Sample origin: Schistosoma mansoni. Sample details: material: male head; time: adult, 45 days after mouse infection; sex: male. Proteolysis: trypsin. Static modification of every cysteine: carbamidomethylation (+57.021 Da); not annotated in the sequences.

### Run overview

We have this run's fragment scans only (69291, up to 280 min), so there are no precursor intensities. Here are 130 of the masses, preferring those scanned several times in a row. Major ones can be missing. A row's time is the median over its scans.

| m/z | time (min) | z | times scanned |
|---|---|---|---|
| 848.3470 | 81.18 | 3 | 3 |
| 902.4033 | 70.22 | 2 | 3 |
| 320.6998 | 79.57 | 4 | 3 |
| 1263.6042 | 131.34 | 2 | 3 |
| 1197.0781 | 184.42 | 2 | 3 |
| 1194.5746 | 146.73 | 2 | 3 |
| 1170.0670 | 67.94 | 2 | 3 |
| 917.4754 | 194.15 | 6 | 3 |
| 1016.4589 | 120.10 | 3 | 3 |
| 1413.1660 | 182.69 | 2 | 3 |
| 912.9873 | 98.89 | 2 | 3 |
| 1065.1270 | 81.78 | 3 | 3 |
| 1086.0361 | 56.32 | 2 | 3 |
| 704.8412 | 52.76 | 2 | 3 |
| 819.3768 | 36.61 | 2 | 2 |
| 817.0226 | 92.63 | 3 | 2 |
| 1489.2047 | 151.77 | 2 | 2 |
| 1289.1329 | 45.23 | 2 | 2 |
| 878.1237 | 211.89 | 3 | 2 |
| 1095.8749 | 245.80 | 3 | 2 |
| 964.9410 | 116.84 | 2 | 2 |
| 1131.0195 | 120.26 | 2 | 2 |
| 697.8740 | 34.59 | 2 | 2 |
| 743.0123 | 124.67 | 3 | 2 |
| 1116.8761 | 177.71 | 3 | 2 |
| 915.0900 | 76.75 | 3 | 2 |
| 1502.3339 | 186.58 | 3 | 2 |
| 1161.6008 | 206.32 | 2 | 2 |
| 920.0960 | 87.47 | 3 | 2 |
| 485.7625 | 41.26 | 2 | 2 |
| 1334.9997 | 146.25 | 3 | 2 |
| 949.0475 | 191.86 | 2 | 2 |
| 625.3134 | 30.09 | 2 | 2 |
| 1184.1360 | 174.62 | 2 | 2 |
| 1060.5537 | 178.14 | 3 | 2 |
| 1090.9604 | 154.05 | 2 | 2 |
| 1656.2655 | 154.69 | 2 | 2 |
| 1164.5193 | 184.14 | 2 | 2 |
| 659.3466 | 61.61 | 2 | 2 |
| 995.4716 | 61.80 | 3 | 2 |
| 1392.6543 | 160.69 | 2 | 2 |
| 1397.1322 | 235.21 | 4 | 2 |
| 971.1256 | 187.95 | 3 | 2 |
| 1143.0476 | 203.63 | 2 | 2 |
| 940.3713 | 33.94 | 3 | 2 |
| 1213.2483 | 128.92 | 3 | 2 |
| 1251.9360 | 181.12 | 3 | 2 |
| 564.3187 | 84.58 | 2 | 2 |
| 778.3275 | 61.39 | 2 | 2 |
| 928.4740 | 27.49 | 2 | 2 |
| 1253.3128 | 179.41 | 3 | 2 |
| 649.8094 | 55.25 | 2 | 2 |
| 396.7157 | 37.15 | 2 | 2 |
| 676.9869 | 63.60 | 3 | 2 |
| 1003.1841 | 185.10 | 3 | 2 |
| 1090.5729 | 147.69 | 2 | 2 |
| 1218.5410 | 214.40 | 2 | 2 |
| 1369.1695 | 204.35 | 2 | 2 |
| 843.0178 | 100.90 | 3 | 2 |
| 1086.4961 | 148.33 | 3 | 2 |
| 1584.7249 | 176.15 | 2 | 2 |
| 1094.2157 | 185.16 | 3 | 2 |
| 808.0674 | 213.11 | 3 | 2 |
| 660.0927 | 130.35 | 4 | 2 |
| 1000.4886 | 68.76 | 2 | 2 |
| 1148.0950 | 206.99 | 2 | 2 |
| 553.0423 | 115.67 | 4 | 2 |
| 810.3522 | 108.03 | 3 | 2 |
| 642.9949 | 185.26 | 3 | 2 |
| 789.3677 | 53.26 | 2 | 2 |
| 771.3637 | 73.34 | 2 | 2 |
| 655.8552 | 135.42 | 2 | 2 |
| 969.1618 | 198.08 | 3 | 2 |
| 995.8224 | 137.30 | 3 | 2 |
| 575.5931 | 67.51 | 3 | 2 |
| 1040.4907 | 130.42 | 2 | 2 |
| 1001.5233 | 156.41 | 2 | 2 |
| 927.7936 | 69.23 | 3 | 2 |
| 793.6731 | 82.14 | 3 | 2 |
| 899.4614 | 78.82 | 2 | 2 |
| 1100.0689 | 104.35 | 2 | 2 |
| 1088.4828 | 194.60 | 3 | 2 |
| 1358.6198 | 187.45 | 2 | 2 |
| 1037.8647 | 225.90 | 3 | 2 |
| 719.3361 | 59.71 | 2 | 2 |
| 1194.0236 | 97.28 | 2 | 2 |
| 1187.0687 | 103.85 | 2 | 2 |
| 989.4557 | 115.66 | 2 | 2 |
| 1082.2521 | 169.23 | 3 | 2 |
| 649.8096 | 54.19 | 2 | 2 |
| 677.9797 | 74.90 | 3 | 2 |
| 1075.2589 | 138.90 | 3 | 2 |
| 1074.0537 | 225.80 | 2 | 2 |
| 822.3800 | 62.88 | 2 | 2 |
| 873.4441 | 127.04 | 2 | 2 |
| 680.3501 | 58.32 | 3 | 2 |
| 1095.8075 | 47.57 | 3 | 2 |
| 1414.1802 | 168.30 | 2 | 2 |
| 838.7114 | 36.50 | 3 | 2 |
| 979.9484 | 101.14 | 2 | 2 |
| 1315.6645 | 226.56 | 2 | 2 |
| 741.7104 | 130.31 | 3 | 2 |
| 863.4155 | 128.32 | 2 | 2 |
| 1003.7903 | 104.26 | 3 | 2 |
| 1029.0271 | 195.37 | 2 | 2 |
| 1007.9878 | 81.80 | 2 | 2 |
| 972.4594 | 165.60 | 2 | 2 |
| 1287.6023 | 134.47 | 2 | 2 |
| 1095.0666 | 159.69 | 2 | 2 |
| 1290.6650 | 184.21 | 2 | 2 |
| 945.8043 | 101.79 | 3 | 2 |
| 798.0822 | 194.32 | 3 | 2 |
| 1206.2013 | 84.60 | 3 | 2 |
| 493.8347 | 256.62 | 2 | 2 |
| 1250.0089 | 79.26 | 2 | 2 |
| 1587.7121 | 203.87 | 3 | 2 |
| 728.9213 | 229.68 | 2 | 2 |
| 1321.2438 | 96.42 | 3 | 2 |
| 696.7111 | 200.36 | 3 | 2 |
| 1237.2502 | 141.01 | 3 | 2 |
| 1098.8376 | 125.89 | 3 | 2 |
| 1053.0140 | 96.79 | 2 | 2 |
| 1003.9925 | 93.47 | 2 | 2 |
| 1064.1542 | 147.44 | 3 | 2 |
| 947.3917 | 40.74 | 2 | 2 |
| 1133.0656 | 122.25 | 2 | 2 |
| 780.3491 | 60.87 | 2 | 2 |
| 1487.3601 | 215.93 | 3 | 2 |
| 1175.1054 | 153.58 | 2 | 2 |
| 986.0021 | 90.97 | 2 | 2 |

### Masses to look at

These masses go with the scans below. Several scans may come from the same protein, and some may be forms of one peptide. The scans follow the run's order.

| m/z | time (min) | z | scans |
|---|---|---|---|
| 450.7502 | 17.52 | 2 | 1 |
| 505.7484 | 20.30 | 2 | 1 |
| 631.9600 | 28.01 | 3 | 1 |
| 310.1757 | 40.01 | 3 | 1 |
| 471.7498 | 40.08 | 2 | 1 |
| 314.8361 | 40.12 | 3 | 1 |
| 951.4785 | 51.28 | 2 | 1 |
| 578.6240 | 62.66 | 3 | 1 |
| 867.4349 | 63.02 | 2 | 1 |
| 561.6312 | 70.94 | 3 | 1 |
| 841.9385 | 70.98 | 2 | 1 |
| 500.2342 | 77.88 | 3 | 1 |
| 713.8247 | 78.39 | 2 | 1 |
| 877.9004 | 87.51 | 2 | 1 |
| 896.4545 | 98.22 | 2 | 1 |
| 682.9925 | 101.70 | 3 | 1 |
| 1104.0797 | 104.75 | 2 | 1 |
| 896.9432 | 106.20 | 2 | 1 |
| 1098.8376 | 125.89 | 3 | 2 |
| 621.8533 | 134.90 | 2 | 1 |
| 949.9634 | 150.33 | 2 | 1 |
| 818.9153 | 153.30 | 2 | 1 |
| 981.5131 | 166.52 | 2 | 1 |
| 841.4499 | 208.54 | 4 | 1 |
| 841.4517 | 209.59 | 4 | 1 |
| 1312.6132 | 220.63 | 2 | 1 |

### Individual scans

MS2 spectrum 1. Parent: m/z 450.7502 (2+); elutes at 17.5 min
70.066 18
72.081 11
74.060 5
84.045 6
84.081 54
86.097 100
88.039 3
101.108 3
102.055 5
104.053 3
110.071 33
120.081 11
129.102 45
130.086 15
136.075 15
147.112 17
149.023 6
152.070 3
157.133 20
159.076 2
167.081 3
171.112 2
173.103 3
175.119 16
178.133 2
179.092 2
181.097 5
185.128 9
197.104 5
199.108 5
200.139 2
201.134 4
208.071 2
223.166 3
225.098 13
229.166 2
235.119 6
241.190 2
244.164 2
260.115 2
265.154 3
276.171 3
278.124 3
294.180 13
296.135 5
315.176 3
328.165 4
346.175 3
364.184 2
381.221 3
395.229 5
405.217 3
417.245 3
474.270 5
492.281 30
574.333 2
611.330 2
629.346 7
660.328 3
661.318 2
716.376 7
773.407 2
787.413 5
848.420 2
Proposed sequence: LASHPTFK
Reliability: 99%
Other possibilities: -
From: Sorting nexin (A0A5K4E8I5)
Marked peaks: 70.07: Imm-P, 74.06: Imm-T, 84.08: Imm-K-NH3, 86.10: Imm-L/I, 101.11: Imm-K, 110.07: Imm-H, 120.08: Imm-F, 129.10: y1-H2O, 130.09: y1-NH3, 147.11: y1, 157.13: a2, 159.08: AS internal, 171.11: PT-CO internal, 181.10: PT-H2O internal, 185.13: b2, 197.10: SH-CO internal, 199.11: PT internal, 225.10: SH internal, 235.12: HP internal, 244.16: a3, 276.17: y2-H2O, 278.12: ASH-H2O internal, 294.18: y2, 296.14: ASH internal, 315.18: y5²⁺, 328.17: PTF-H2O internal, 346.18: PTF internal, 395.23: y3, 474.27: y4-H2O, 492.28: y4, 611.33: y5-H2O, 629.35: y5, 716.38: y6, 787.41: y7

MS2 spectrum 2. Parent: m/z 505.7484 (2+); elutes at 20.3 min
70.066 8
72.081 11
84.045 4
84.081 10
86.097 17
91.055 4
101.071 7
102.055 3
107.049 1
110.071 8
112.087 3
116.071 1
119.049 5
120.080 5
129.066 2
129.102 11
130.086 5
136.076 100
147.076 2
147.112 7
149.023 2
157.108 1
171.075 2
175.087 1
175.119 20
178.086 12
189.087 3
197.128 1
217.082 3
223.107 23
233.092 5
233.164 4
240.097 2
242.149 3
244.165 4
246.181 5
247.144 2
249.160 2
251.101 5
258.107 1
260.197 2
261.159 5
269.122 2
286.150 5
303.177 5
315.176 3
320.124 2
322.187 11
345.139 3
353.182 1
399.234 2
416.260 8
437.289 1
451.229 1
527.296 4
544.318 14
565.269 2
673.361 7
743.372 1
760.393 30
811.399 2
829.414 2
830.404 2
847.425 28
Proposed sequence: YSSEQLQR
Reliability: 99%
Other possibilities: -
From: Gynecophoral canal protein (A0A3Q0KVH0)
Marked peaks: 84.05: Imm-E-H2O, 86.10: Imm-L/I, 101.07: Imm-Q, 102.06: Imm-E, 112.09: Imm-R-NH3, 136.08: Imm-Y, 157.11: y1-H2O, 175.12: y1, 189.09: SE-CO internal, 217.08: SE internal, 223.11: a2, 233.09: b2-H2O, 240.10: EQ-H2O internal, 242.15: QL internal, 251.10: b2, 258.11: EQ internal, 286.15: y2-NH3, 303.18: y2, 320.12: b3-H2O, 345.14: SEQ internal, 399.23: y3-NH3, 416.26: y3, 527.30: y4-NH3, 544.32: y4, 673.36: y5, 743.37: y6-NH3, 760.39: y6, 829.41: y7-H2O, 830.40: y7-NH3, 847.43: y7

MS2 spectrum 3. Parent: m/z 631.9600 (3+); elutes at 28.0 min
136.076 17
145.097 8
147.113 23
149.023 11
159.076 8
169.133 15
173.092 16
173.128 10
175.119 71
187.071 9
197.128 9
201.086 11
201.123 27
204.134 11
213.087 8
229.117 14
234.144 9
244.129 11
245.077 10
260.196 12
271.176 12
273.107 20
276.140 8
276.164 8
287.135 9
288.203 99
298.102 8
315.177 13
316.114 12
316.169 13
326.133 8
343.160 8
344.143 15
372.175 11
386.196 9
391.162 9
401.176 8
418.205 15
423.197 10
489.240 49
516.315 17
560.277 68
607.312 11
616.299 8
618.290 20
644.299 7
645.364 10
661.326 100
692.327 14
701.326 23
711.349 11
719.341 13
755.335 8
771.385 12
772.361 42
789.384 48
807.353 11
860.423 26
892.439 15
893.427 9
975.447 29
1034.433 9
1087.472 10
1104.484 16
Proposed sequence: M[+15.9949]KDVQTAEDAQTAANER
Reliability: 99%
Other possibilities: -
From: Sorting nexin (A0A5K4E8I5)
Marked peaks: 145.10: TA-CO internal, 159.08: DA-CO internal, 173.09: TA internal, 175.12: y1, 187.07: DA internal, 201.09: AE internal, 244.13: KD internal, 245.08: ED internal, 276.14: b2, 287.14: y2-NH3, 298.10: AED-H2O internal, 316.11: AED internal, 343.16: DVQ internal, 386.20: y7-H2O²⁺, 391.16: b3, 401.18: y3-NH3, 418.21: y3, 489.24: y4, 560.28: y5, 618.29: b5, 644.30: y6-NH3, 661.33: y6, 701.33: b6-H2O, 719.34: b6, 772.36: b7-H2O, 789.38: y7, 860.42: y8, 975.45: y9, 1034.43: b9, 1087.47: b10-H2O, 1104.48: y10

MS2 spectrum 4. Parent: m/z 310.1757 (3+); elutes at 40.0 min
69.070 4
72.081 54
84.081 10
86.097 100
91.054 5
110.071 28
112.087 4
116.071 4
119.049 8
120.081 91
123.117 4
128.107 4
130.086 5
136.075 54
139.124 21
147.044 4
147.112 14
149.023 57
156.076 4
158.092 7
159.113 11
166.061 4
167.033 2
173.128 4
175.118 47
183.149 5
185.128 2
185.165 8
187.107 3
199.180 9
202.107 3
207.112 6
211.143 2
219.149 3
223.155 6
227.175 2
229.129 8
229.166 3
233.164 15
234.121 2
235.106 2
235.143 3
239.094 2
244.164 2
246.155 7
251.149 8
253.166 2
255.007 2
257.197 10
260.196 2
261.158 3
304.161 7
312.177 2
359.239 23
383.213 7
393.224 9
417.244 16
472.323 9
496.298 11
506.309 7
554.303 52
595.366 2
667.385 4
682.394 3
Proposed sequence: no peptide assigned

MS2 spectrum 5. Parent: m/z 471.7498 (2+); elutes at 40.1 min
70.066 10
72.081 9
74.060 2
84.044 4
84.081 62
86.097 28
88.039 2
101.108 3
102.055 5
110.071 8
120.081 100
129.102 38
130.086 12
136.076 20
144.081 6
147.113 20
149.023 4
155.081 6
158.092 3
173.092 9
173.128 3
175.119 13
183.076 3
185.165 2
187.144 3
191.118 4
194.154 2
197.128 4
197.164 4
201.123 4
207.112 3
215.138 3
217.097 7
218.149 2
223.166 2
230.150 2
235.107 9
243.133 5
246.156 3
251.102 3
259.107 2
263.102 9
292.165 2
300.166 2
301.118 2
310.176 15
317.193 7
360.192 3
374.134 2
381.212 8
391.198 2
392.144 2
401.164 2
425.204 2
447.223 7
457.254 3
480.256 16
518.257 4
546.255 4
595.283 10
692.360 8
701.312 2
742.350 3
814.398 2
Proposed sequence: KLEFDYK
Reliability: 99%
Other possibilities: -
From: Gynecophoral canal protein (A0A3Q0KVH0)
Marked peaks: 84.04: Imm-E-H2O, 84.08: Imm-K-NH3, 86.10: Imm-L/I, 88.04: Imm-D, 101.11: a1, 102.06: Imm-E, 120.08: Imm-F, 129.10: y1-H2O, 130.09: y1-NH3, 136.08: Imm-Y, 147.11: y1, 292.17: y2-H2O, 310.18: y2, 374.13: EFD-H2O internal, 392.14: EFD internal, 425.20: y3, 701.31: y5, 814.40: y6
Apparently also in the isolation window: EAFDYAAR, 2+, precursor 471.72. Ions: 175.12: y1, 246.16: y2, 317.19: y3, 480.26: y4, 595.28: y5, 742.35: y6

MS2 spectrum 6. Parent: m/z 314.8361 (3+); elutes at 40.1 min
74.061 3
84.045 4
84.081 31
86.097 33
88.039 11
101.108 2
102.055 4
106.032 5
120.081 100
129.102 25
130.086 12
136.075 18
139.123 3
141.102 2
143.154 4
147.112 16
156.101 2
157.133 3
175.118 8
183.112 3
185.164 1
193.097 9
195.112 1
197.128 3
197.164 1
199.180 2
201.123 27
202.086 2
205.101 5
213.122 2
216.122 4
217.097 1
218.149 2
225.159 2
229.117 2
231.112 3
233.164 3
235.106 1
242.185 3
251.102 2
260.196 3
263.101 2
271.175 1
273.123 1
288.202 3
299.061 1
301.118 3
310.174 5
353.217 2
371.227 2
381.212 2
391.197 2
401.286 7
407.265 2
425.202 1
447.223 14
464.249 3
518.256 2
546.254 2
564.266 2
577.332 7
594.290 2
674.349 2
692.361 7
The same neutral mass as scan 5, in a different charge state and at about the same time. Recurring here: scan 5's y1, y2 and y3.
Proposed sequence: KLEFDYK
Reliability: 95%
Other possibilities: -
From: Gynecophoral canal protein (A0A3Q0KVH0)
Marked peaks: 74.06: y1²⁺, 84.05: Imm-E-H2O, 84.08: Imm-K-NH3, 86.10: Imm-L/I, 88.04: Imm-D, 101.11: a1, 102.06: Imm-E, 120.08: Imm-F, 129.10: y1-H2O, 130.09: y1-NH3, 136.08: Imm-Y, 147.11: y1, 225.16: b2-NH3, 235.11: FD-CO internal, 242.19: b2, 263.10: FD internal, 310.17: y2, 353.22: b3-H2O, 371.23: b3, 425.20: y3

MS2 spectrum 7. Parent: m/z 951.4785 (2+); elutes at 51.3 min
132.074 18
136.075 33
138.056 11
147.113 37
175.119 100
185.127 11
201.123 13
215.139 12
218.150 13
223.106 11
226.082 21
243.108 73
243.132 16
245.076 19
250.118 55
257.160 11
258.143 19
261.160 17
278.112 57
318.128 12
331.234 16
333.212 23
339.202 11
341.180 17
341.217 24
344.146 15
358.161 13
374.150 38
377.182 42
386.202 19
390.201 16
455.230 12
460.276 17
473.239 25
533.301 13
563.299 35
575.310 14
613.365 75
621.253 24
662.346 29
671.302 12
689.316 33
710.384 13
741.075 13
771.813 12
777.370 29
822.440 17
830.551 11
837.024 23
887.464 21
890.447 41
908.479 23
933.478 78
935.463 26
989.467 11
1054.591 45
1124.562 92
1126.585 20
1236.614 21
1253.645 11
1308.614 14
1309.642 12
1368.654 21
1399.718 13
Proposed sequence: LASYVDQPHIDEETKR as its M+1 isotope
Reliability: 75%
Other possibilities: -
From: Immunoglobulin-binding protein 1 (A0A5K4F7N6), if the peptide is right
Marked peaks: 136.08: Imm-Y, 175.12: y1, 185.13: b2, 358.16: IDE internal, 533.30: y4, 662.35: y5, 777.37: b7, 890.45: y7, 1124.56: b10, 1368.65: b12

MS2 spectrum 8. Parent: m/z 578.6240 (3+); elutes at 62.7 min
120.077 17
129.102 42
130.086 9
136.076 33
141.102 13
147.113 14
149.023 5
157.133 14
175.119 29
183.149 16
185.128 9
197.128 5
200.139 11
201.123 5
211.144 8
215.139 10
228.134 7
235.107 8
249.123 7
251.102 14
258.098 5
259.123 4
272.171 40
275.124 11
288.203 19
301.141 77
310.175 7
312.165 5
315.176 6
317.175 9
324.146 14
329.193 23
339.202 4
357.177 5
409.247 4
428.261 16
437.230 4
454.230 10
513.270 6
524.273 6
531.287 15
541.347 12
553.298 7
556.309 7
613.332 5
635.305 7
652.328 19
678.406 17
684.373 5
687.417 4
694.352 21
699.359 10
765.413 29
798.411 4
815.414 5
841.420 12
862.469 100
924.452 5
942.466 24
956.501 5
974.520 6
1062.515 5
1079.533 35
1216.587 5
Proposed sequence: YKDFTNSAEHIVPGR
Reliability: 90%
Other possibilities: -
From: Gynecophoral canal protein (A0A3Q0KVH0)
Marked peaks: 136.08: Imm-Y, 175.12: y1, 312.17: y3-NH3, 329.19: y3, 428.26: y4, 524.27: y14³⁺, 541.35: y5, 678.41: y6

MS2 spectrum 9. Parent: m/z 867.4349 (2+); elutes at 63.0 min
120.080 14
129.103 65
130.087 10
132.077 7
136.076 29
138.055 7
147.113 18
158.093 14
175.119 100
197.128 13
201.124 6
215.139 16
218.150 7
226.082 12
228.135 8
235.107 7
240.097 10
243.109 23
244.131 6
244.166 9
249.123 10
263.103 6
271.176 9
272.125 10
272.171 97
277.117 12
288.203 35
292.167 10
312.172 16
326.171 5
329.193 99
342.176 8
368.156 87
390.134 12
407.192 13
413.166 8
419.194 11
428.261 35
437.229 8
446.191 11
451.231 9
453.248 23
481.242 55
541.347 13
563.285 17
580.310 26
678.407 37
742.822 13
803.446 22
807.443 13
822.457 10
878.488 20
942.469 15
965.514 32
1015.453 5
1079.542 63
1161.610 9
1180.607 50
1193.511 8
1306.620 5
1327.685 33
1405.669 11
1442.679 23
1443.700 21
Same neutral mass as scan 8, in a different charge state and at about the same time. The peaks in common include scan 8's y1, y3, y4, y5 and y6.
Proposed sequence: YKDFTNSAEHIVPGR
Reliability: 98%
Other possibilities: -
From: Gynecophoral canal protein (A0A3Q0KVH0)
Marked peaks: 120.08: Imm-F, 136.08: Imm-Y, 158.09: y1-NH3, 175.12: y1, 197.13: VP internal, 235.11: DF-CO internal, 244.13: KD internal, 249.12: FT internal, 263.10: DF internal, 292.17: b2, 312.17: y3-NH3, 329.19: y3, 407.19: b3, 428.26: y4, 451.23: AEHI internal, 541.35: y5, 678.41: y6, 807.44: y7, 878.49: y8, 965.51: y9, 1079.54: y10, 1180.61: y11, 1193.51: b10, 1306.62: b11, 1327.69: y12, 1405.67: b12, 1442.68: y13

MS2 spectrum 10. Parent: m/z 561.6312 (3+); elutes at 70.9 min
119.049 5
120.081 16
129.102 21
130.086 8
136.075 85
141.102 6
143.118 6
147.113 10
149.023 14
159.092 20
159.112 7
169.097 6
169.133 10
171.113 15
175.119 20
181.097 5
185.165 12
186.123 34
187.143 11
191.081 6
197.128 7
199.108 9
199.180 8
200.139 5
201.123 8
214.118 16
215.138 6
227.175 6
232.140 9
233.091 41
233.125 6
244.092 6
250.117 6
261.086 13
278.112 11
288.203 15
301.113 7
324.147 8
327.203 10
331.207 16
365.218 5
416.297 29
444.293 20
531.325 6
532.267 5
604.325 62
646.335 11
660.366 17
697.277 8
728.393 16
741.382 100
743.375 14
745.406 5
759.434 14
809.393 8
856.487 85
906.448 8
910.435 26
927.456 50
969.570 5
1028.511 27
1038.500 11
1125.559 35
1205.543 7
Proposed sequence: LGENEGNLPVEDLRK
Reliability: 99%
Other possibilities: -
From: Sorting nexin (A0A5K4E8I5)
Marked peaks: 129.10: y1-H2O, 130.09: y1-NH3, 143.12: a2, 147.11: y1, 171.11: b2, 200.14: y3-NH3²⁺, 301.11: GEN internal, 416.30: y3, 531.33: y4, 660.37: y5, 697.28: b7-NH3, 759.43: y6, 856.49: y7, 969.57: y8

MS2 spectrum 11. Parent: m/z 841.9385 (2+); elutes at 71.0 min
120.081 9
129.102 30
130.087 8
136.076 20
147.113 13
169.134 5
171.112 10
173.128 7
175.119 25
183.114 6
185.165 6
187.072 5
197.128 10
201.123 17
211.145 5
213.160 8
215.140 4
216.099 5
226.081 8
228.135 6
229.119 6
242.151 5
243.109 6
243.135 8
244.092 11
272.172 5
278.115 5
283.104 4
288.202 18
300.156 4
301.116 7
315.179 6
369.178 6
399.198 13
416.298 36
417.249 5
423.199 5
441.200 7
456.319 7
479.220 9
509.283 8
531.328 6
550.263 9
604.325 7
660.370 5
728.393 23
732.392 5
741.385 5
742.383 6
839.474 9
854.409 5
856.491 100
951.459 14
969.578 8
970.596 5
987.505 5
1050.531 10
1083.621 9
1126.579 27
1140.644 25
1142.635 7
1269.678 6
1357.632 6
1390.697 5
The same neutral mass as scan 10, in a different charge state and at about the same time. The peaks in common include that scan's b2, y1, y3, y4, y5, y7 and y8.
Proposed sequence: LGENEGNLPVEDLRK
Reliability: 99%
Other possibilities: -
From: Sorting nexin (A0A5K4E8I5)
Marked peaks: 129.10: y1-H2O, 130.09: y1-NH3, 147.11: y1, 171.11: b2, 283.10: GEN-H2O internal, 300.16: b3, 301.12: GEN internal, 416.30: y3, 441.20: PVED internal, 531.33: y4, 660.37: y5, 839.47: y7-NH3, 856.49: y7, 969.58: y8, 1083.62: y9, 1140.64: y10, 1269.68: y11

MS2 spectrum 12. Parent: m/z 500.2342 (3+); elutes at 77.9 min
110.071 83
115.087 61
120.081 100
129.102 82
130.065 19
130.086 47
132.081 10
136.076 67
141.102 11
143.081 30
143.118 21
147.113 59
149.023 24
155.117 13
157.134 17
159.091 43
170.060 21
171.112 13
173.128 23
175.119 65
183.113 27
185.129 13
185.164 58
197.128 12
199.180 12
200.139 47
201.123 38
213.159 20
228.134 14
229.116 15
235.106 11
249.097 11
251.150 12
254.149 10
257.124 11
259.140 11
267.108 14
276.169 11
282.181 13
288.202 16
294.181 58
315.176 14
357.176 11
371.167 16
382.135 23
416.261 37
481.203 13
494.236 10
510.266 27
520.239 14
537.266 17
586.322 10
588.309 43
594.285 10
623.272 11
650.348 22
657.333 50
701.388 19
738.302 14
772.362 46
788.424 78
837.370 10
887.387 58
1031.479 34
Proposed sequence: MHEEFVWLHDR
Reliability: 45%
Other possibilities: HHIIQDMTSCTR, probability 5%
From: Sorting nexin (A0A5K4E8I5), if the peptide is right
Marked peaks (first sequence): 110.07: Imm-H, 120.08: Imm-F, 159.09: Imm-W, 175.12: y1, 494.24: parent-H2O³⁺

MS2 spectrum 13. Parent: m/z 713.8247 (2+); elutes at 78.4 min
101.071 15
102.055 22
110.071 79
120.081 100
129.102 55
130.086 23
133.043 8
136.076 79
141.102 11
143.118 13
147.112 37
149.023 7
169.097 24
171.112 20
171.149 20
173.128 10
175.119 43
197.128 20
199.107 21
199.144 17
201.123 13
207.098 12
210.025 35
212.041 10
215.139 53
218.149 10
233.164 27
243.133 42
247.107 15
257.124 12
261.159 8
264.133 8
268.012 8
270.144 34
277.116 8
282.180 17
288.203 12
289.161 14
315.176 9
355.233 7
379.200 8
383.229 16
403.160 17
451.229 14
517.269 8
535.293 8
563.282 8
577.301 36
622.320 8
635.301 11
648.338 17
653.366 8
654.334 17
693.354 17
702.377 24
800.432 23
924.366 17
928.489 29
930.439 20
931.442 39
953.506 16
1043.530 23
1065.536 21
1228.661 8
Proposed sequence: LEFLCETDTNGK
Reliability: 90%
Other possibilities: -
From: Gynecophoral canal protein (A0A3Q0KVH0)
Marked peaks: 102.06: Imm-E, 120.08: Imm-F, 129.10: y1-H2O, 130.09: y1-NH3, 133.04: Imm-C(cam), 147.11: y1, 215.14: a2, 243.13: b2, 635.30: y6, 924.37: y8
Apparently also in the isolation window: TPALIFEHVENR, 2+, precursor 713.38. Ions: 175.12: y1, 199.11: b2, 270.14: b3, 289.16: y2, 383.23: b4, 517.27: y4, 654.33: y5, 930.44: y7, 1043.53: y8

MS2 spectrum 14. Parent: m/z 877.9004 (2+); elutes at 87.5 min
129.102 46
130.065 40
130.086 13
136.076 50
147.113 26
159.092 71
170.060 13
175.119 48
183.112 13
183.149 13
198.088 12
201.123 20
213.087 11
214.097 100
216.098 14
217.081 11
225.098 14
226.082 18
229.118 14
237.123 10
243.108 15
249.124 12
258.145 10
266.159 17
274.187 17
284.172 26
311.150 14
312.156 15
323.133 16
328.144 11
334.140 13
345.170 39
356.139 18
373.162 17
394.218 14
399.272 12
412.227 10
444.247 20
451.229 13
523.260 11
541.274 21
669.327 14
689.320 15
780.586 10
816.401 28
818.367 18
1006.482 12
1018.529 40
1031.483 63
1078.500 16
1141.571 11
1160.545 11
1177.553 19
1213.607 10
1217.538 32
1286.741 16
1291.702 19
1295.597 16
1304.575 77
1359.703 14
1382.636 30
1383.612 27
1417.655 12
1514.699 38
Proposed sequence: WWSTYSQFQEQHK
Reliability: 99%
Other possibilities: -
From: Gynecophoral canal protein (A0A3Q0KVH0)
Marked peaks: 129.10: y1-H2O, 130.09: y1-NH3, 136.08: Imm-Y, 147.11: y1, 159.09: Imm-W, 266.16: y2-H2O, 284.17: y2, 345.17: a2, 373.16: b2, 394.22: y3-H2O, 412.23: y3, 523.26: y4-H2O, 541.27: y4, 669.33: y5, 816.40: y6, 1031.48: y8, 1295.60: y10, 1382.64: y11

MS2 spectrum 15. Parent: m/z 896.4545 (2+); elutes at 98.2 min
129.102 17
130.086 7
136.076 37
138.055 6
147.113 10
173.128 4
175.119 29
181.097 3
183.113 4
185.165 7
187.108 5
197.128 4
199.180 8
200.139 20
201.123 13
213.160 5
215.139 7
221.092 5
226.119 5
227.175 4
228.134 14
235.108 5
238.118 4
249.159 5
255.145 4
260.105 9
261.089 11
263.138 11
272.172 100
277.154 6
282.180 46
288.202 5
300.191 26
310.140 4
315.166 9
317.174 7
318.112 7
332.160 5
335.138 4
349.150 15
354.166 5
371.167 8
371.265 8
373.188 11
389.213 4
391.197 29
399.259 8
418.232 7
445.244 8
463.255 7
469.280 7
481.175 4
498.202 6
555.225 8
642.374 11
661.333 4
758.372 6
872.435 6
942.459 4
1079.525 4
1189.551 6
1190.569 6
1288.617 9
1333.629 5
Proposed sequence: NLYLVTTDNGWKDPR
Reliability: 99%
Other possibilities: -
From: Gynecophoral canal protein (A0A3Q0KVH0)
Marked peaks: 136.08: Imm-Y, 175.12: y1, 200.14: a2, 228.13: b2, 255.15: y2-NH3, 272.17: y2, 373.19: b3-H2O, 391.20: b3, 872.44: y7, 1189.55: y10, 1288.62: y11

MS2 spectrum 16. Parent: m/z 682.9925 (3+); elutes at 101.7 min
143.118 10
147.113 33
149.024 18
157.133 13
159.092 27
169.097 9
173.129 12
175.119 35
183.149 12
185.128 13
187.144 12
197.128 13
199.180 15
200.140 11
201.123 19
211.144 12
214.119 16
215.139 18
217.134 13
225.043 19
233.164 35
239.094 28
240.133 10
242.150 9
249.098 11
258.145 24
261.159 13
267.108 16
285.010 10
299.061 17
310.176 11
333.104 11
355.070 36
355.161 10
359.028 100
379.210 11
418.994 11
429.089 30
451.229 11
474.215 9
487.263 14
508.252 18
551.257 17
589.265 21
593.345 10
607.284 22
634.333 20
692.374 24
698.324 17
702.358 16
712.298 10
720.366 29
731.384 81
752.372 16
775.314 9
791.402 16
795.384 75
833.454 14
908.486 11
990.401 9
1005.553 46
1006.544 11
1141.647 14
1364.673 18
Proposed sequence: LPDGHSIIASCTPFTM[+15.9949]QR
Reliability: 90%
Other possibilities: -
From: Gynecophoral canal protein (A0A3Q0KVH0)
Marked peaks: 175.12: y1, 183.15: a2, 211.14: b2, 487.26: b10-H2O²⁺, 551.26: y4, 589.27: b6-H2O, 607.28: b6, 634.33: y5-CH4SO, 692.37: a7, 698.32: y5, 702.36: b7-H2O, 720.37: b7, 731.38: y6-CH4SO, 795.38: y6, 833.45: b8

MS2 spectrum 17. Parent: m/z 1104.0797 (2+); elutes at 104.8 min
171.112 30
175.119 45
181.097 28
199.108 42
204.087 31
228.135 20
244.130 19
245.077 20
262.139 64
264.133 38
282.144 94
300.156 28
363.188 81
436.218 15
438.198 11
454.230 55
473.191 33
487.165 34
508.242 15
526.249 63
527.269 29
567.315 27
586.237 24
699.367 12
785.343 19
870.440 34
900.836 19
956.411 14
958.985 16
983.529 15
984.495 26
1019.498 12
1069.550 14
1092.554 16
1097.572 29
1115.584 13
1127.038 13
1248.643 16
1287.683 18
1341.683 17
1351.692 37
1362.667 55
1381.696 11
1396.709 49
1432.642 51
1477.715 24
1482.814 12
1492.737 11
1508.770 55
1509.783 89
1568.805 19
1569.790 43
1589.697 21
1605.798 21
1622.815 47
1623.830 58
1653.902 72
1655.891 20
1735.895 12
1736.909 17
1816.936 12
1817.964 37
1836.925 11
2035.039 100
Proposed sequence: ATPTTINPYRPELNIYTDK
Reliability: 90%
Other possibilities: -
From: Gynecophoral canal protein (A0A3Q0KVH0)
Marked peaks: 244.13: y2-H2O, 262.14: y2, 282.14: TPT-H2O internal, 300.16: TPT internal, 363.19: y3, 454.23: b5-H2O, 508.24: y4-H2O, 526.25: y4, 567.32: b6-H2O, 699.37: b7, 1092.55: y9, 1097.57: b10-H2O, 1115.58: b10, 1248.64: y10, 1341.68: b12, 1508.77: y12, 1509.78: y12 isotope, 1568.81: b14, 1605.80: y13-NH3, 1622.82: y13, 1623.83: y13 isotope, 1735.90: y14, 1736.91: y14 isotope, 1836.93: y15, 2035.04: y17

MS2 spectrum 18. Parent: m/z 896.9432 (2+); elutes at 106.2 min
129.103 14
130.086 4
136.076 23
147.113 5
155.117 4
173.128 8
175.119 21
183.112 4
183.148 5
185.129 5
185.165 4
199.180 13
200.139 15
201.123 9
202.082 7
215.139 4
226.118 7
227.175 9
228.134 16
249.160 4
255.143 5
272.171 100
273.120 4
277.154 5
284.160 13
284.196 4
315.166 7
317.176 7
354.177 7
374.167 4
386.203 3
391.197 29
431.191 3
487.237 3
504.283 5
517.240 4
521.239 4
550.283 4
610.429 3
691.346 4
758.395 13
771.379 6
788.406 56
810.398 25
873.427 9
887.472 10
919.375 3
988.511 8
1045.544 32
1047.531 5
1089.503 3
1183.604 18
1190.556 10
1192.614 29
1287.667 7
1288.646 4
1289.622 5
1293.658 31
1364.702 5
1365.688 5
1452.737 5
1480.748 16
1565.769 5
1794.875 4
Against scan 15, the neutral mass is about 0.98 Da heavier. Recurring here: that scan's b2, b3, y1 and y2. Shifted by that mass: scan 15's y7 to 873.43, y11 to 1289.62.
Proposed sequence: NLYLVTTDN[+0.9840]GWKDPR
Reliability: 99%
Other possibilities: -
From: Gynecophoral canal protein (A0A3Q0KVH0)
Marked peaks: 136.08: Imm-Y, 173.13: VT-CO internal, 175.12: y1, 183.11: VT-H2O internal, 200.14: a2, 201.12: VT internal, 228.13: b2, 249.16: LY-CO internal, 255.14: y2-NH3, 272.17: y2, 277.15: LY internal, 374.17: b3-NH3, 391.20: b3, 504.28: b4, 758.40: y6, 788.41: b7-NH3, 873.43: y7, 1089.50: y9, 1190.56: y10, 1289.62: y11, 1565.77: y13

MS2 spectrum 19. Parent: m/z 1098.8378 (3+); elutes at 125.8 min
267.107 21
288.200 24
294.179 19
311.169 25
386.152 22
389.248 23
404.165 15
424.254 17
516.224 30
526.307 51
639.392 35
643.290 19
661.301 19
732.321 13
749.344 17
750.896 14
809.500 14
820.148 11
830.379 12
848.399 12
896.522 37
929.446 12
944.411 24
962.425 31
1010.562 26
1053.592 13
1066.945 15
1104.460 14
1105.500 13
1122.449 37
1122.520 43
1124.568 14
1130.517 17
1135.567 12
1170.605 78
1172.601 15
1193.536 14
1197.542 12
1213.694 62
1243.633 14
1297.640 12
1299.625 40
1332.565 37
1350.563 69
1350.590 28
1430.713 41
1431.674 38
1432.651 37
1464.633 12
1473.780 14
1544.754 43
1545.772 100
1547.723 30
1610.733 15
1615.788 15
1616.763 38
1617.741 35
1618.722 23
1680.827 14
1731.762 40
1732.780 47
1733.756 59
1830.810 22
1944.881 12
Proposed sequence: EHHGTVSVDCVELVDADMECNSGIIHTIR as its M+1 isotope
Reliability: 99%
Other possibilities: -
From: Gynecophoral canal protein (A0A3Q0KVH0)
Marked peaks: 267.11: b2, 288.20: y2, 386.15: b3-H2O, 389.25: y3, 404.17: b3, 526.31: y4, 639.39: y5, 643.29: b6-H2O, 661.30: b6, 732.32: b13²⁺, 809.50: y7, 830.38: b15-H2O²⁺, 896.52: y8, 944.41: b9-H2O, 962.43: b9, 1010.56: y9, 1104.46: b10-H2O, 1122.45: b10, 1170.61: y10, 1299.63: y11, 1332.57: b12-H2O, 1350.56: b12, 1616.76: y14, 1731.76: y15, 1732.78: y15 isotope, 1830.81: y16

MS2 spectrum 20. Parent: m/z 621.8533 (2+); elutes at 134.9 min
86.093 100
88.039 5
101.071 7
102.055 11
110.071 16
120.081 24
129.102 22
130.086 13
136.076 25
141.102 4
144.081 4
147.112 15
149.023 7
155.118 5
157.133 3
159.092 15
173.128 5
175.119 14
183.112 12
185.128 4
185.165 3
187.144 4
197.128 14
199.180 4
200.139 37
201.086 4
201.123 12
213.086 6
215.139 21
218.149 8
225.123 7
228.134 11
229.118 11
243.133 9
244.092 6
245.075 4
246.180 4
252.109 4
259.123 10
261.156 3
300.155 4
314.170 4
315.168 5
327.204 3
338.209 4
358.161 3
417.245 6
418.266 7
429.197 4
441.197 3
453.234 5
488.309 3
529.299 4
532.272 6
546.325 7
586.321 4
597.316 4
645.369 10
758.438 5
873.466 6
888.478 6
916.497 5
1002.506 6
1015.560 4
Proposed sequence: QLLDQVQSIAK
Reliability: 85%
Other possibilities: NLVDLAELEVK, probability 10%
From: Putative transmembrane transport protein (G4V9Y3)
Marked peaks (first sequence): 88.04: Imm-D, 101.07: a1, 129.10: y1-H2O, 130.09: y1-NH3, 147.11: y1, 200.14: y2-H2O, 201.12: y2-NH3, 218.15: y2, 225.12: b2-NH3, 338.21: b3-NH3, 418.27: y4, 453.23: b4-NH3, 529.30: y5-NH3, 546.33: y5, 888.48: y8
Apparently also in the isolation window: ELEDLLDLER, 2+, precursor 622.82. Ions: 175.12: y1, 243.13: b2, 417.25: y3, 532.27: y4, 758.44: y6, 873.47: y7, 1002.51: y8

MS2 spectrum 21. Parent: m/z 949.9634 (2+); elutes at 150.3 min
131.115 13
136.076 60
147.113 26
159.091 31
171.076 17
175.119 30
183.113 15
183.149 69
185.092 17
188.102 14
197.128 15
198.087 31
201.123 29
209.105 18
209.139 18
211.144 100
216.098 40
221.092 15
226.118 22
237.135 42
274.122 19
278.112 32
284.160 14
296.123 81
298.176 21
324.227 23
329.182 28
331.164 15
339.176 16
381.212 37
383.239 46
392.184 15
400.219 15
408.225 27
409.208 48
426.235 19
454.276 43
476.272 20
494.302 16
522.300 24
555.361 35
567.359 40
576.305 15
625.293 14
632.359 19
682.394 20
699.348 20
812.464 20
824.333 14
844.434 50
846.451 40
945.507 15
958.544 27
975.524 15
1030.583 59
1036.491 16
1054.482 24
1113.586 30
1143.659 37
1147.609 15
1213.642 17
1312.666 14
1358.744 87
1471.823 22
Proposed sequence: LCSDYGVLFPDGVSLEK
Reliability: 90%
Other possibilities: -
From: Immunoglobulin-binding protein 1 (A0A5K4F7N6)
Marked peaks: 136.08: Imm-Y, 147.11: y1, 274.12: b2, 476.27: y4, 632.36: y6, 844.43: y8
Apparently also in the isolation window: QSPLISQLALYDIAHVK, 2+, precursor 948.53. Ions: 216.10: b2, 383.24: y3, 426.24: b4, 454.28: y4, 567.36: y5

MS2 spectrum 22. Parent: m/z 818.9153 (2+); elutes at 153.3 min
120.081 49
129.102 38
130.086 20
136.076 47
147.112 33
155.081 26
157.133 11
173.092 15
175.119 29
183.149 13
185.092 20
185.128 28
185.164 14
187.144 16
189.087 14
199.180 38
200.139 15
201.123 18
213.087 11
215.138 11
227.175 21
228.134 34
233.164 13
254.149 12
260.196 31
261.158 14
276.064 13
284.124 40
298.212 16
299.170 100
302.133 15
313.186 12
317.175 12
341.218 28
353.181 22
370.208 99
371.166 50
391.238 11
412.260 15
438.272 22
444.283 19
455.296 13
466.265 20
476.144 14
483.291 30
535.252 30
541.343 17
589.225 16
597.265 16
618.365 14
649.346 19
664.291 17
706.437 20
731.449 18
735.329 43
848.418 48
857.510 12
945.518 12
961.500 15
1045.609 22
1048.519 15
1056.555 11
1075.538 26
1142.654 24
Proposed sequence: ATEFLNLLAECDIK
Reliability: 99%
Other possibilities: -
From: Gynecophoral canal protein (A0A3Q0KVH0)
Marked peaks: 120.08: Imm-F, 129.10: y1-H2O, 130.09: y1-NH3, 147.11: y1, 155.08: b2-H2O, 173.09: b2, 260.20: y2, 284.12: b3-H2O, 298.21: LLA internal, 302.13: b3, 341.22: LNL internal, 476.14: AECD internal, 535.25: y4, 664.29: y5, 735.33: y6, 848.42: y7, 961.50: y8, 1075.54: y9

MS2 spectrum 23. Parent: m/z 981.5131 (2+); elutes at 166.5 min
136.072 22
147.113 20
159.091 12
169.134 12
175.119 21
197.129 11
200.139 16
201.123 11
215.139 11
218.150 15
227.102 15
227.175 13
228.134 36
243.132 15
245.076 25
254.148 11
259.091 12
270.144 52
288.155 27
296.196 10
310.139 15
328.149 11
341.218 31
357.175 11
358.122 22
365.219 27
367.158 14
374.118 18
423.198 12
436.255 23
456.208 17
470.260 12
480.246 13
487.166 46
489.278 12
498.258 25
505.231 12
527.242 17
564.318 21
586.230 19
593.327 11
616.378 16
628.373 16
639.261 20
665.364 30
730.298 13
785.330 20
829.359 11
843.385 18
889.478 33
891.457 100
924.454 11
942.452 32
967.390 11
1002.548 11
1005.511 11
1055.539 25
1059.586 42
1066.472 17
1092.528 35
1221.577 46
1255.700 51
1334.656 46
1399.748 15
Proposed sequence: SSILNLLESNPETQAFAK
Reliability: 99%
Other possibilities: -
From: Gynecophoral canal protein (A0A3Q0KVH0)
Marked peaks: 147.11: y1, 200.14: y2-H2O, 201.12: y2-NH3, 218.15: y2, 270.14: b3-H2O, 288.16: b3, 310.14: PET-H2O internal, 328.15: PET internal, 341.22: ILN internal, 365.22: y3, 436.26: y4, 456.21: PETQ internal, 470.26: NLLE internal, 498.26: b5-NH3, 564.32: y5, 628.37: b6, 665.36: y6, 891.46: y8, 1005.51: y9, 1092.53: y10, 1221.58: y11, 1334.66: y12

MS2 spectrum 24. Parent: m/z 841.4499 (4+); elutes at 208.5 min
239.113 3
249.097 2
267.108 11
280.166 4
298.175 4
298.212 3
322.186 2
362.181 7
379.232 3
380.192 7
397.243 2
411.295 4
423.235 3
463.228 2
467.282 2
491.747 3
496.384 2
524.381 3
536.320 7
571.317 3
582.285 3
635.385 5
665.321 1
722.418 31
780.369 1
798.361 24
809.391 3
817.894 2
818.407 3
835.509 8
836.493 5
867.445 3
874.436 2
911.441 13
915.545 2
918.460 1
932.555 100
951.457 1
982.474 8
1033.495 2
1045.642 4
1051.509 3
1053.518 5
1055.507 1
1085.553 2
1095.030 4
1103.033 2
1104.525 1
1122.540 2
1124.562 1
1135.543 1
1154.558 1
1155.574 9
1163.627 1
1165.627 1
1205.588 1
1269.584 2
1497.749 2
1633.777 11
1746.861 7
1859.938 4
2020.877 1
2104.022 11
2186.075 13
Proposed sequence: HEITTTDLAATN[+0.9840]GVAHIIEDTLIPLSVITFR
Reliability: 95%
Other possibilities: -
From: Gynecophoral canal protein (A0A3Q0KVH0)
Marked peaks: 239.11: a2, 249.10: b2-H2O, 267.11: b2, 280.17: PLS-H2O internal, 298.18: PLS internal, 322.19: y2, 362.18: b3-H2O, 380.19: b3, 397.24: PLSV internal, 423.24: y3, 463.23: b4-H2O, 491.75: b9²⁺, 536.32: y4, 582.29: b5, 635.39: y5, 665.32: b6-H2O, 722.42: y6, 798.36: b7, 835.51: y7, 911.44: b8, 932.56: y8, 982.47: b9, 1045.64: y9, 1053.52: b10, 1103.03: b21²⁺, 1154.56: b11, 1269.58: b12, 1633.78: b16, 1746.86: b17, 1859.94: b18, 2104.02: b20

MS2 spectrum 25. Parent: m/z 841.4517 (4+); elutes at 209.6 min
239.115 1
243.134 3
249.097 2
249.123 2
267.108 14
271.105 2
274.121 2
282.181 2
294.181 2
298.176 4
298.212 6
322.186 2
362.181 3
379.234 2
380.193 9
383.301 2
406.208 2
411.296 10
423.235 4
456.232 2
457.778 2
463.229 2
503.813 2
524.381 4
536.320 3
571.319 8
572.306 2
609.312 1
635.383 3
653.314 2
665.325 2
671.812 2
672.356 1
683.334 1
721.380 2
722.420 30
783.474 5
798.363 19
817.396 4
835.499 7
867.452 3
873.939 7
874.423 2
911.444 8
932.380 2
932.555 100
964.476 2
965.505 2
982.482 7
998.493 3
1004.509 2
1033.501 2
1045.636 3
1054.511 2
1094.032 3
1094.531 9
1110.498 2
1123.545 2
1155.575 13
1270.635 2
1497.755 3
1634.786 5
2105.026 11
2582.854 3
Same precursor as scan 24. The peaks in common include scan 24's y2, y3, y4, y5, y6, y7, y8 and y9.
Proposed sequence: HEITTTDLAATN[+0.9840]GVAHIIEDTLIPLSVITFR
Reliability: 90%
Other possibilities: -
From: Gynecophoral canal protein (A0A3Q0KVH0)
Marked peaks: 239.12: a2, 243.13: EI internal, 249.10: b2-H2O, 249.12: TF internal, 267.11: b2, 298.18: PLS internal, 322.19: y2, 362.18: b3-H2O, 380.19: b3, 406.21: y3-NH3, 423.24: y3, 456.23: b8²⁺, 457.78: y8-H2O²⁺, 463.23: b4-H2O, 536.32: y4, 635.38: y5, 665.33: b6-H2O, 683.33: b6, 722.42: y6, 798.36: b7, 817.40: b16²⁺, 835.50: y7, 873.94: b17²⁺, 911.44: b8, 932.56: y8, 964.48: b9-H2O, 982.48: b9, 1045.64: y9, 1094.03: b21-H2O²⁺, 1094.53: b21-NH3²⁺

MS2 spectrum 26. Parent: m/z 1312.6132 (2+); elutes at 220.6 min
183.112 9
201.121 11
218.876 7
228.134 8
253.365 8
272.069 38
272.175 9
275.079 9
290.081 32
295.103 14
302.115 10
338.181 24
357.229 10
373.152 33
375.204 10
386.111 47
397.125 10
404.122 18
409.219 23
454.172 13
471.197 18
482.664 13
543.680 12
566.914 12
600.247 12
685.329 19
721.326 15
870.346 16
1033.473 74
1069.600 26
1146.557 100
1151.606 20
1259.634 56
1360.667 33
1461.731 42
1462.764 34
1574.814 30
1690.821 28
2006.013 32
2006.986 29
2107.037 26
Proposed sequence: ECNITSETDLTTLLSNFFESFR
Reliability: 99%
Other possibilities: -
From: Sorting nexin (A0A5K4E8I5)
Marked peaks: 183.11: LS-H2O internal, 201.12: LS internal, 228.13: NI internal, 272.07: b2-H2O, 275.08: CN internal, 290.08: b2, 386.11: b3-H2O, 404.12: b3, 409.22: y3, 600.25: b5-H2O, 685.33: y5, 1033.47: y8, 1146.56: y9, 1259.63: y10, 1360.67: y11, 1461.73: y12, 1574.81: y13, 2006.99: y17

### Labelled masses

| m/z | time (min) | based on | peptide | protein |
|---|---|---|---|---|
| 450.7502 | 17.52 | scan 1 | LASHPTFK | Sorting nexin (A0A5K4E8I5) |
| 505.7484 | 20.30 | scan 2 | YSSEQLQR | Gynecophoral canal protein (A0A3Q0KVH0) |
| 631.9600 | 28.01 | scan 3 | M[+15.9949]KDVQTAEDAQTAANER | Sorting nexin (A0A5K4E8I5) |
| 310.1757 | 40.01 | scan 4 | unassigned | - |
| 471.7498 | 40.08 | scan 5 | KLEFDYK | Gynecophoral canal protein (A0A3Q0KVH0) |
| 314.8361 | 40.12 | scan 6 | KLEFDYK | Gynecophoral canal protein (A0A3Q0KVH0) |
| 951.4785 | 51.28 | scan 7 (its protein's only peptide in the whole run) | LASYVDQPHIDEETKR as its M+1 isotope (uncertain) | Immunoglobulin-binding protein 1 (A0A5K4F7N6), if the peptide is right (rests on one peptide) |
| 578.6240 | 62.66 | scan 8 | YKDFTNSAEHIVPGR | Gynecophoral canal protein (A0A3Q0KVH0) |
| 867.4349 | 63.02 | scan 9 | YKDFTNSAEHIVPGR | Gynecophoral canal protein (A0A3Q0KVH0) |
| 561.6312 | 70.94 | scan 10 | LGENEGNLPVEDLRK | Sorting nexin (A0A5K4E8I5) |
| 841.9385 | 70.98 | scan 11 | LGENEGNLPVEDLRK | Sorting nexin (A0A5K4E8I5) |
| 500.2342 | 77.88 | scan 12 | MHEEFVWLHDR (only a guess) | Sorting nexin (A0A5K4E8I5), if the peptide is right |
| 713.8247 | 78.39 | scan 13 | LEFLCETDTNGK | Gynecophoral canal protein (A0A3Q0KVH0) |
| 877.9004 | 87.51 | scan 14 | WWSTYSQFQEQHK | Gynecophoral canal protein (A0A3Q0KVH0) |
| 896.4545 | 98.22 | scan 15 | NLYLVTTDNGWKDPR | Gynecophoral canal protein (A0A3Q0KVH0) |
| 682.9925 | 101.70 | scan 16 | LPDGHSIIASCTPFTM[+15.9949]QR | Gynecophoral canal protein (A0A3Q0KVH0) |
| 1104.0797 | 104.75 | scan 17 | ATPTTINPYRPELNIYTDK | Gynecophoral canal protein (A0A3Q0KVH0) |
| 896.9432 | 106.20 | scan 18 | NLYLVTTDN[+0.9840]GWKDPR | Gynecophoral canal protein (A0A3Q0KVH0) |
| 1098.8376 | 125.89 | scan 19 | EHHGTVSVDCVELVDADMECNSGIIHTIR as its M+1 isotope | Gynecophoral canal protein (A0A3Q0KVH0) |
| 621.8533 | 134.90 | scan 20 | QLLDQVQSIAK | Putative transmembrane transport protein (G4V9Y3) |
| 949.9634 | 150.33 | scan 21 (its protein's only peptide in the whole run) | LCSDYGVLFPDGVSLEK | Immunoglobulin-binding protein 1 (A0A5K4F7N6) (rests on one peptide) |
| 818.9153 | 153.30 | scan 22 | ATEFLNLLAECDIK | Gynecophoral canal protein (A0A3Q0KVH0) |
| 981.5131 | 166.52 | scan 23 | SSILNLLESNPETQAFAK | Gynecophoral canal protein (A0A3Q0KVH0) |
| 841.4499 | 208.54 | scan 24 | HEITTTDLAATN[+0.9840]GVAHIIEDTLIPLSVITFR | Gynecophoral canal protein (A0A3Q0KVH0) |
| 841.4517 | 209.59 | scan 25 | HEITTTDLAATN[+0.9840]GVAHIIEDTLIPLSVITFR | Gynecophoral canal protein (A0A3Q0KVH0) |
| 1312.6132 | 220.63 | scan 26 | ECNITSETDLTTLLSNFFESFR | Sorting nexin (A0A5K4E8I5) |

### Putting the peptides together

- Scans 1, 3, 10, 11 and 26: 4 peptides of Sorting nexin (A0A5K4E8I5). These scans cover residues 123-137, 164-171, 273-294 and 350-366 of its 425 residues. Scan 12 may belong here too.
- Scans 2, 5, 6, 8, 9, 13, 14, 15, 16, 17, 18, 19, 22, 23, 24 and 25: 12 peptides of Gynecophoral canal protein (A0A3Q0KVH0). These scans cover residues 57-74, 78-84, 162-176, 202-230, 242-259, 295-302, 333-344, 357-387, 401-414, 433-445 and 574-607 of its 760 residues.